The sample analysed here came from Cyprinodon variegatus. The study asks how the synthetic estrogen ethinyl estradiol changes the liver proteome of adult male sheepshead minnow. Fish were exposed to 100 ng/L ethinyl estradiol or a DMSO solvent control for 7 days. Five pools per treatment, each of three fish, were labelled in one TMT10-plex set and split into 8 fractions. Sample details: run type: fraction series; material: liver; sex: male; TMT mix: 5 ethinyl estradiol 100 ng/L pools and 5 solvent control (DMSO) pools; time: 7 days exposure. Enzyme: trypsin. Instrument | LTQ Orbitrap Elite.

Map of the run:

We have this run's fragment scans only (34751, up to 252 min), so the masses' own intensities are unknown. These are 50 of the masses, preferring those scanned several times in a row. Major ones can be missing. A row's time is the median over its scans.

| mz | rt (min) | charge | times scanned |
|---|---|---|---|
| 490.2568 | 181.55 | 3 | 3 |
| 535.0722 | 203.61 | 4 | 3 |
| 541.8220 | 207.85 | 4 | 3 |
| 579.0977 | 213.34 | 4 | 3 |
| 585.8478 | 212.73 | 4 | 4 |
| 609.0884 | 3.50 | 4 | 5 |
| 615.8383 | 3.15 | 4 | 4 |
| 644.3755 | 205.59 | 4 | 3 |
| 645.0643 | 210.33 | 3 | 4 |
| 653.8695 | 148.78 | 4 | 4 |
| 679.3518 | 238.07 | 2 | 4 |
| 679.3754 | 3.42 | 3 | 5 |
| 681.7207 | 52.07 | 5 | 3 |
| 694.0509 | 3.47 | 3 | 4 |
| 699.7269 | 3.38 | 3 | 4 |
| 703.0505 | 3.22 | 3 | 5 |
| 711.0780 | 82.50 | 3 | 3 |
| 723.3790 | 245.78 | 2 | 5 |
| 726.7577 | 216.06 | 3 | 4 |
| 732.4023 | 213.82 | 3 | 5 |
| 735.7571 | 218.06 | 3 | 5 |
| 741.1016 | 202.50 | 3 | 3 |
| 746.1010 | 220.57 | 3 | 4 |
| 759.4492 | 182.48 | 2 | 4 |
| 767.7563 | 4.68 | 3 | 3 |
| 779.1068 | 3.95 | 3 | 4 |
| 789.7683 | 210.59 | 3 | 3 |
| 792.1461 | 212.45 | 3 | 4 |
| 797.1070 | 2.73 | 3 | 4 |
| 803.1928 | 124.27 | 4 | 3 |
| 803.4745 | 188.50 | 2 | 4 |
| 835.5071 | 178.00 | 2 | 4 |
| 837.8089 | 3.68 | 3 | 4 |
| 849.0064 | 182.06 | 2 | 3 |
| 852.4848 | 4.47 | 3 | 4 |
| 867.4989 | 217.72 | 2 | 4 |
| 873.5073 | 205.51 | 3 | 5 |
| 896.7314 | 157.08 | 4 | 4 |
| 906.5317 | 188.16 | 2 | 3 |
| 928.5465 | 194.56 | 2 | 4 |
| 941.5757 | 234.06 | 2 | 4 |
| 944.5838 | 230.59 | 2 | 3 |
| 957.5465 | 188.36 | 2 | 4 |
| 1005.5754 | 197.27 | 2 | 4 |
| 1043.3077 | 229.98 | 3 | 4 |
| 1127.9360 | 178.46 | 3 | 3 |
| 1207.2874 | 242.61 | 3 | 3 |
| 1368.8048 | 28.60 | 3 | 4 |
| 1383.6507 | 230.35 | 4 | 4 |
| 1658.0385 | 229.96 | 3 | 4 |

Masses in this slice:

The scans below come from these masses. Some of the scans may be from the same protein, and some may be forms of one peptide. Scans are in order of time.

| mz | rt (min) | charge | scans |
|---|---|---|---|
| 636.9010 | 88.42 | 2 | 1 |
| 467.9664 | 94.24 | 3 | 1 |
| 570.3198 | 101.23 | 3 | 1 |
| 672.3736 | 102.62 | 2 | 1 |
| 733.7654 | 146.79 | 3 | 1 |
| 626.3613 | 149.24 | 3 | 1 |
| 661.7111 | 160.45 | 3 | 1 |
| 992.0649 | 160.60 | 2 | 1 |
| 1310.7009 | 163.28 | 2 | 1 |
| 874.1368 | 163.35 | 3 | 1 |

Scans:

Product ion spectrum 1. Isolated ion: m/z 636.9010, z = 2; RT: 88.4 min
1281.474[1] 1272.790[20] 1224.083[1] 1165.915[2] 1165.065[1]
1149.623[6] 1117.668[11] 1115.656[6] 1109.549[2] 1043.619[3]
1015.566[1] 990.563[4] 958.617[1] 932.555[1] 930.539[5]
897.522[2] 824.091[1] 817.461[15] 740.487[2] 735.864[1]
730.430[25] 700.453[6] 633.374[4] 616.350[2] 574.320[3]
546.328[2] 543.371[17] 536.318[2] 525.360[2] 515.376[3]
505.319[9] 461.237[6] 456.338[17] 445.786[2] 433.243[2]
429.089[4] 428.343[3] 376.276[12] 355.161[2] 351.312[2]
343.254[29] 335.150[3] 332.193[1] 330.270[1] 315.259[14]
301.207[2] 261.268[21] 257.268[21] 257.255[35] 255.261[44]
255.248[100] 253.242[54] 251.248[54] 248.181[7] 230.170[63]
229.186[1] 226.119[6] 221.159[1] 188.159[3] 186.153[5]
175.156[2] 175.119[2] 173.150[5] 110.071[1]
ID: (+229.16)-LLSPQEK(+229.16) [99%]
From: Dipeptidyl peptidase 3 (A0A3Q2E713)
Peak labels:
230.170: intact tag
315.259: a1
343.254: b1
355.161: internal PQE
376.276: y1
428.343: a2
456.338: b2
505.319: y2
515.376: a3
525.360: b3-H2O
543.371: b3
616.350: y3-NH3
633.374: y3
730.430: y4
817.461: y5
897.522: b6
930.539: y6
1272.790: prec

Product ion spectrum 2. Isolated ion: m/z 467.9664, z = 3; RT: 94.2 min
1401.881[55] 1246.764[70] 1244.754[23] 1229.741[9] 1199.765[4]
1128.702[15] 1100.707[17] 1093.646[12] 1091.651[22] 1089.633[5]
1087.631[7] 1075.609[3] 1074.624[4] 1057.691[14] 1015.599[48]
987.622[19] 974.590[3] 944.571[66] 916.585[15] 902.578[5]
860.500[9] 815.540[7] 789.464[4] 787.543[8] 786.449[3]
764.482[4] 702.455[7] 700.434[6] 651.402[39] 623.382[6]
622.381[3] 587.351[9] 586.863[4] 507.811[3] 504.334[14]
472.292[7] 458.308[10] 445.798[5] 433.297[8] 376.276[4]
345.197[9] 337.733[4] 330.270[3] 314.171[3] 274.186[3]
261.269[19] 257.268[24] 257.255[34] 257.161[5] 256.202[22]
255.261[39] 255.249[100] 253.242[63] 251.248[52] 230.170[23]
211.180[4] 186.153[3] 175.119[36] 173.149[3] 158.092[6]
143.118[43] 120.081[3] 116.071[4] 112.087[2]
ID: (+229.16)-DK(+229.16)LEALVR [99%]
From: Dipeptidyl peptidase 3 (A0A3Q2E713)
Peak labels:
112.087: immonium R-NH3
158.092: y1-NH3
175.119: y1
230.170: intact tag
257.161: y2-NH3
274.186: y2
314.171: internal LEA
345.197: b1
458.308: y4
587.351: y5
700.434: y6
702.455: b2
787.543: a3
815.540: b3
1057.691: y7
1100.707: a6
1128.702: b6
1401.881: prec

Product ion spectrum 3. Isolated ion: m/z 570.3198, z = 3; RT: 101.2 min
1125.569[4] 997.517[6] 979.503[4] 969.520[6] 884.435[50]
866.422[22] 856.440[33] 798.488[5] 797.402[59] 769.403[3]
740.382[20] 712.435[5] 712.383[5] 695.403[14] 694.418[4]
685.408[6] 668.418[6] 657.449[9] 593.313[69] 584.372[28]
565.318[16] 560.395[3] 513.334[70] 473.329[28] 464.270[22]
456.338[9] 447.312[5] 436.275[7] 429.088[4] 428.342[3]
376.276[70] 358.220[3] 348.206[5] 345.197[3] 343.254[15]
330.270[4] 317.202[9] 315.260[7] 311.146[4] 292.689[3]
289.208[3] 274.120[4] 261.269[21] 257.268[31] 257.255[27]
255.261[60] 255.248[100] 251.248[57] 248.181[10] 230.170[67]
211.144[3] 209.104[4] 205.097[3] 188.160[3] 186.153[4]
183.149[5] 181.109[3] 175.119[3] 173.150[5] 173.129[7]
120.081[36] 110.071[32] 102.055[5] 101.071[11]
ID: (+229.16)-SFEFGSIQAHK(+229.16) [99%]
From: Dipeptidyl peptidase 3 (A0A3Q2E713)
Peak labels:
101.071: immonium Q
102.055: immonium E
110.071: immonium H
120.081: immonium F
181.109: internal AH-CO
205.097: internal FG
209.104: internal AH
230.170: intact tag
289.208: a1
292.689: y3++
317.202: b1
348.206: y4-NH3++
376.276: y1
436.275: a2
464.270: b2
513.334: y2
565.318: a3
584.372: y3
593.313: b3
694.418: y4-H2O
695.403: y4-NH3
712.383: a4
712.435: y4
740.382: b4
769.403: a5
797.402: b5
856.440: a6
866.422: b6-H2O
884.435: b6
969.520: a7
979.503: b7-H2O
997.517: b7
1125.569: b8

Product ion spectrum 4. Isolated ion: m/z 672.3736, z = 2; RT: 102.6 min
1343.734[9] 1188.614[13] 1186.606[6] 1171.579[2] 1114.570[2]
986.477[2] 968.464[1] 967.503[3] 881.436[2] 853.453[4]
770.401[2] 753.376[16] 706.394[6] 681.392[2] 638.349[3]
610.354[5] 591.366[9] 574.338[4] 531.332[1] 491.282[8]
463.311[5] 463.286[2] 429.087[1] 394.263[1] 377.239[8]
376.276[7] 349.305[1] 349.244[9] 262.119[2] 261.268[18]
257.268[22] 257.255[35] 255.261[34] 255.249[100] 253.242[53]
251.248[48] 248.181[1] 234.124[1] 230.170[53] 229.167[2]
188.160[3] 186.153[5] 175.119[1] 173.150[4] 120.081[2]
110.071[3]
ID: (+229.16)-FNFDQSK(+229.16) [99%]
From: Dipeptidyl peptidase 3 (A0A3Q2E713)
Peak labels:
120.081: immonium F
230.170: intact tag
349.244: a1
376.276: y1
377.239: b1
463.286: a2
463.311: y2
491.282: b2
574.338: y3-NH3
591.366: y3
610.354: a3
638.349: b3
706.394: y4
753.376: b4
881.436: b5
967.503: y6
968.464: b6
1343.734: prec

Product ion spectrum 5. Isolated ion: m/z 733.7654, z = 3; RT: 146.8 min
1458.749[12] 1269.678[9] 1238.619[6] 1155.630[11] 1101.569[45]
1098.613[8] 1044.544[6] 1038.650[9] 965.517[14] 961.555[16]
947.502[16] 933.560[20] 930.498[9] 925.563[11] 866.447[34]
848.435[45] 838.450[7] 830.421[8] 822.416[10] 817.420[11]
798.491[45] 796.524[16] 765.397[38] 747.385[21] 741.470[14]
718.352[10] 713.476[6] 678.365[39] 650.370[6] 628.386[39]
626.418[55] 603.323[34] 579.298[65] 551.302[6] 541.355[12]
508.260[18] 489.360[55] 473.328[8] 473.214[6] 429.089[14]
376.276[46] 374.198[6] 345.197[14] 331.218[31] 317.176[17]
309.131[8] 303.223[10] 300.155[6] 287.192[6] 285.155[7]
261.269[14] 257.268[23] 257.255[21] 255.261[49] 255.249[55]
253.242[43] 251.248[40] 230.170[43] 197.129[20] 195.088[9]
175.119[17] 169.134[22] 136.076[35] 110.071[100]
ID: (+229.16)-DYAVSTVPVLEGLHLK(+229.16) [99%]
From: Dimethylarginine dimethylaminohydrolase 1 (A0A3Q2DQJ3)
Peak labels:
110.071: immonium H
136.076: immonium Y
169.134: internal VP-CO
197.129: internal VP
230.170: intact tag
300.155: internal LEG
345.197: b1
376.276: y1
489.360: y2
508.260: b2
551.302: a3
579.298: b3
626.418: y3
650.370: a4
678.365: b4
747.385: b5-H2O
765.397: b5
796.524: y5
838.450: a6
848.435: b6-H2O
866.447: b6
925.563: y6
947.502: b7-H2O
965.517: b7
1038.650: y7
Likely interfering peptide: (+229.16)-TPLSLGYHGNIVDLWER/3 at m/z 733.73, with y1 175.119, b3 541.355, y4 603.323, b4 628.386, y5 718.352, b5 741.470, b6 798.491, y6 817.420, y7 930.498, b7 961.555, y8 1044.544, b8 1098.613, y9 1101.569, b9 1155.630, y10 1238.619, b10 1269.678

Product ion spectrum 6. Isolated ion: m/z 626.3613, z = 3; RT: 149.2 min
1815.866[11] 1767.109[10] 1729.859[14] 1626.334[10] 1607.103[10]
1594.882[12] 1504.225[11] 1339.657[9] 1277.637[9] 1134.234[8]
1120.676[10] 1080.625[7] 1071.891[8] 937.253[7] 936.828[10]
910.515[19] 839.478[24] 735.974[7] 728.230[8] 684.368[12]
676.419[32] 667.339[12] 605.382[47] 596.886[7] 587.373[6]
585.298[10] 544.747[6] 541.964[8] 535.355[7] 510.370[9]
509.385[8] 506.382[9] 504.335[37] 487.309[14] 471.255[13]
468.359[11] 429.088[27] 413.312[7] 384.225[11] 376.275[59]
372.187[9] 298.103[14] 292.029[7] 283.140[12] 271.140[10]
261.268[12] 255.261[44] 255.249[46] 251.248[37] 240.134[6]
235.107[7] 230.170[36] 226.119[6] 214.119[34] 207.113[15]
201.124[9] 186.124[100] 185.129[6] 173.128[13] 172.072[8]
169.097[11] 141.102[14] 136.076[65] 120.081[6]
ID: NVSLGNVLAVAYATQK(+229.16) [99%]
From: Dipeptidyl peptidase 3 (A0A3Q2E713)
Peak labels:
136.076: immonium Y
172.072: internal GN
173.128: internal SL-CO
185.129: internal LA
186.124: a2
201.124: internal SL
207.113: internal AY-CO
214.119: b2
230.170: intact tag
235.107: internal AY
271.140: internal GNV
283.140: b3-H2O
372.187: internal SLGN
376.275: y1
384.225: internal LGNV
471.255: b5
487.309: y2-NH3
504.335: y2
585.298: b6
587.373: y3-H2O
605.382: y3
667.339: b7-NH3
676.419: y4
684.368: b7
839.478: y5
910.515: y6
1080.625: y8

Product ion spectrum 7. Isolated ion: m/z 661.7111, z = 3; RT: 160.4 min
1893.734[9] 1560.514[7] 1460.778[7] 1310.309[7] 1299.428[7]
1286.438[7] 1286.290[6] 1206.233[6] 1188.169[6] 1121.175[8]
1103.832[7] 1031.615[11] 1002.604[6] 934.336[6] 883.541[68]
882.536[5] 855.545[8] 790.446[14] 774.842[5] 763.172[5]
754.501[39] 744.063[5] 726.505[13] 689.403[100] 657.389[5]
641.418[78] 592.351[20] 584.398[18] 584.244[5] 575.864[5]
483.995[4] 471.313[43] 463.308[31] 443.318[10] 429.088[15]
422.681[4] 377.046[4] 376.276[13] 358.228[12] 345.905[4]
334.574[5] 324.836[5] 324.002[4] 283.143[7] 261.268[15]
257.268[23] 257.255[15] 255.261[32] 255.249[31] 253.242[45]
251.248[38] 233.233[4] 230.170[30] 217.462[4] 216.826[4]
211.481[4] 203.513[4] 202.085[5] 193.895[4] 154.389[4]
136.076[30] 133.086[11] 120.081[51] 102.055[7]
ID: (+229.16)-AGLLGLEFYTPESK(+229.16) [99%]
From: Dipeptidyl peptidase 3 (A0A3Q2E713)
Peak labels:
102.055: immonium E
120.081: immonium F
136.076: immonium Y
230.170: intact tag
358.228: b2
376.276: y1
443.318: a3
463.308: y2
471.313: b3
584.398: b4
592.351: y3
641.418: b5
689.403: y4
726.505: a6
754.501: b6
790.446: y5
855.545: a7
883.541: b7

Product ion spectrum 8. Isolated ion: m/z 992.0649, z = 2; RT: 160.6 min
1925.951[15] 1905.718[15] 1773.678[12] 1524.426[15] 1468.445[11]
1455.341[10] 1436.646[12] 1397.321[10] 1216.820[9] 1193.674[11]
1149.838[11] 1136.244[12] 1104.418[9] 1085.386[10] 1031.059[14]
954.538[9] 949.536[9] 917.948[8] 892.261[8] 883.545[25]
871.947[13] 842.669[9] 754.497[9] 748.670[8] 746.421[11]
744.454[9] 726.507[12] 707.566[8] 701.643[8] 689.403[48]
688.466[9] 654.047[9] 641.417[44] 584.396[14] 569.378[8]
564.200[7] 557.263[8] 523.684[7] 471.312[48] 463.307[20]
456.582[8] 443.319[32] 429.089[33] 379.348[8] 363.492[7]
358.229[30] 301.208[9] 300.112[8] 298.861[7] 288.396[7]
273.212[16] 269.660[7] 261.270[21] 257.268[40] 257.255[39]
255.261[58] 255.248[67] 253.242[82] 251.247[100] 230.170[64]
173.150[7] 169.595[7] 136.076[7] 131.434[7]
Same neutral mass as scan 7, at another charge and at about the same time. The peaks in common include scan 7's b2, b3, b4, b5, b6, b7, y2 and y4.
ID: (+229.16)-AGLLGLEFYTPESK(+229.16) [99%]
From: Dipeptidyl peptidase 3 (A0A3Q2E713)
Peak labels:
136.076: immonium Y
230.170: intact tag
273.212: a1
301.208: b1
358.229: b2
443.319: a3
463.307: y2
471.312: b3
584.396: b4
641.417: b5
689.403: y4
726.507: a6
754.497: b6
883.545: b7
1193.674: b9

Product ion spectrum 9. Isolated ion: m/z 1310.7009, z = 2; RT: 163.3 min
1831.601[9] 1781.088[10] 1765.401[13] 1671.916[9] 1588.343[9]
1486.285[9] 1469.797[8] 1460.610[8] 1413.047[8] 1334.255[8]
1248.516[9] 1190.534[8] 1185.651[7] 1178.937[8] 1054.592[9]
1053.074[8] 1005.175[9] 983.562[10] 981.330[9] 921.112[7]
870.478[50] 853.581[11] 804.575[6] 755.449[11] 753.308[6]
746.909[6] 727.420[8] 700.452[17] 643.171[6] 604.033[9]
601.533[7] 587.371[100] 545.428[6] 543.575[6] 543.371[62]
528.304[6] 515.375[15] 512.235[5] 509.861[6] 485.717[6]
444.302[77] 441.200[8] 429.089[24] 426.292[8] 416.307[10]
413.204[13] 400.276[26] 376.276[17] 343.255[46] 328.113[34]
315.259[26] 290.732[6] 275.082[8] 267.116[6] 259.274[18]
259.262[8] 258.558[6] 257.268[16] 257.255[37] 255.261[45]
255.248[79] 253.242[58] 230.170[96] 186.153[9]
ID: (+229.16)-LTVPDDIAANC(+57.02)IYMNLPNK(+229.16) [99%]
From: Dimethylarginine dimethylaminohydrolase 1 (A0A3Q2DQJ3)
Peak labels:
230.170: intact tag
315.259: a1
328.113: internal PDD
343.255: b1
376.276: y1
413.204: internal TVPD
416.307: a2
426.292: b2-H2O
441.200: internal PDDI
444.302: b2
512.235: internal PDDIA
515.375: a3
543.371: b3
587.371: y3
700.452: y4
755.449: b5
870.478: b6
983.562: b7
1054.592: b8

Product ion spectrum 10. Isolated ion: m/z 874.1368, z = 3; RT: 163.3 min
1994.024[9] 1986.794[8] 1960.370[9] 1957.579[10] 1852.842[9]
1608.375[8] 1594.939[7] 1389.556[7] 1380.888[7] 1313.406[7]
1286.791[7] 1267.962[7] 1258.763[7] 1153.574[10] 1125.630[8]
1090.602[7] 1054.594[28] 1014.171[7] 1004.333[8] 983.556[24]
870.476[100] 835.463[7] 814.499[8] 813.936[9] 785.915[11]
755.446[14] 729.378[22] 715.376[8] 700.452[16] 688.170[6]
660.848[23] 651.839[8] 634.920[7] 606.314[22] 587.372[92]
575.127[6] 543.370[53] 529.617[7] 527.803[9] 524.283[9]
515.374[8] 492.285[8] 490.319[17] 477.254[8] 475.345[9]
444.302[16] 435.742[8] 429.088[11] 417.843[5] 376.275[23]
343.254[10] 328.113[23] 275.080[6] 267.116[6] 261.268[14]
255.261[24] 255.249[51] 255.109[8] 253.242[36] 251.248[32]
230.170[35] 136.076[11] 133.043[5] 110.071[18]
Same neutral mass as scan 9, at another charge and at about the same time. Shared peaks include scan 9's b3, b5, b6, b7, b8, y1, y3 and y4.
ID: (+229.16)-LTVPDDIAANC(+57.02)IYMNLPNK(+229.16) [99%]
From: Dimethylarginine dimethylaminohydrolase 1 (A0A3Q2DQJ3)
Peak labels:
133.043: immonium C(cam)
136.076: immonium Y
230.170: intact tag
275.080: internal NC(+57.02)
328.113: internal PDD
343.254: b1
376.275: y1
444.302: b2
490.319: y2
515.374: a3
543.370: b3
587.372: y3
700.452: y4
755.446: b5
814.499: y5
870.476: b6
983.556: b7
1054.594: b8
1125.630: b9

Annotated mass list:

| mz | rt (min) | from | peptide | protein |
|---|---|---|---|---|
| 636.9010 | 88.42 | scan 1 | (+229.16)-LLSPQEK(+229.16) | Dipeptidyl peptidase 3 (A0A3Q2E713) |
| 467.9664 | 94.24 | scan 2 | (+229.16)-DK(+229.16)LEALVR | Dipeptidyl peptidase 3 (A0A3Q2E713) |
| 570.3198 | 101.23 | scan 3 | (+229.16)-SFEFGSIQAHK(+229.16) | Dipeptidyl peptidase 3 (A0A3Q2E713) |
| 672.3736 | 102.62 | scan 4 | (+229.16)-FNFDQSK(+229.16) | Dipeptidyl peptidase 3 (A0A3Q2E713) |
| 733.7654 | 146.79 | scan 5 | (+229.16)-DYAVSTVPVLEGLHLK(+229.16) | Dimethylarginine dimethylaminohydrolase 1 (A0A3Q2DQJ3) |
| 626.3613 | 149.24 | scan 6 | NVSLGNVLAVAYATQK(+229.16) | Dipeptidyl peptidase 3 (A0A3Q2E713) |
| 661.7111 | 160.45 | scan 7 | (+229.16)-AGLLGLEFYTPESK(+229.16) | Dipeptidyl peptidase 3 (A0A3Q2E713) |
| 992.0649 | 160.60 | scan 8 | (+229.16)-AGLLGLEFYTPESK(+229.16) | Dipeptidyl peptidase 3 (A0A3Q2E713) |
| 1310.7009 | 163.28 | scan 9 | (+229.16)-LTVPDDIAANC(+57.02)IYMNLPNK(+229.16) | Dimethylarginine dimethylaminohydrolase 1 (A0A3Q2DQJ3) |
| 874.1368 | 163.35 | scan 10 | (+229.16)-LTVPDDIAANC(+57.02)IYMNLPNK(+229.16) | Dimethylarginine dimethylaminohydrolase 1 (A0A3Q2DQJ3) |

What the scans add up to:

- Scans 1, 2, 3, 4, 6, 7 and 8: 6 peptides of Dipeptidyl peptidase 3 (A0A3Q2E713). These scans cover residues 25-31, 121-128, 283-293, 405-420, 468-474 and 548-561 of its 726 residues.
- Scans 5, 9 and 10: 2 peptides of Dimethylarginine dimethylaminohydrolase 1 (A0A3Q2DQJ3). These scans cover residues 157-172 and 209-227 of its 282 residues.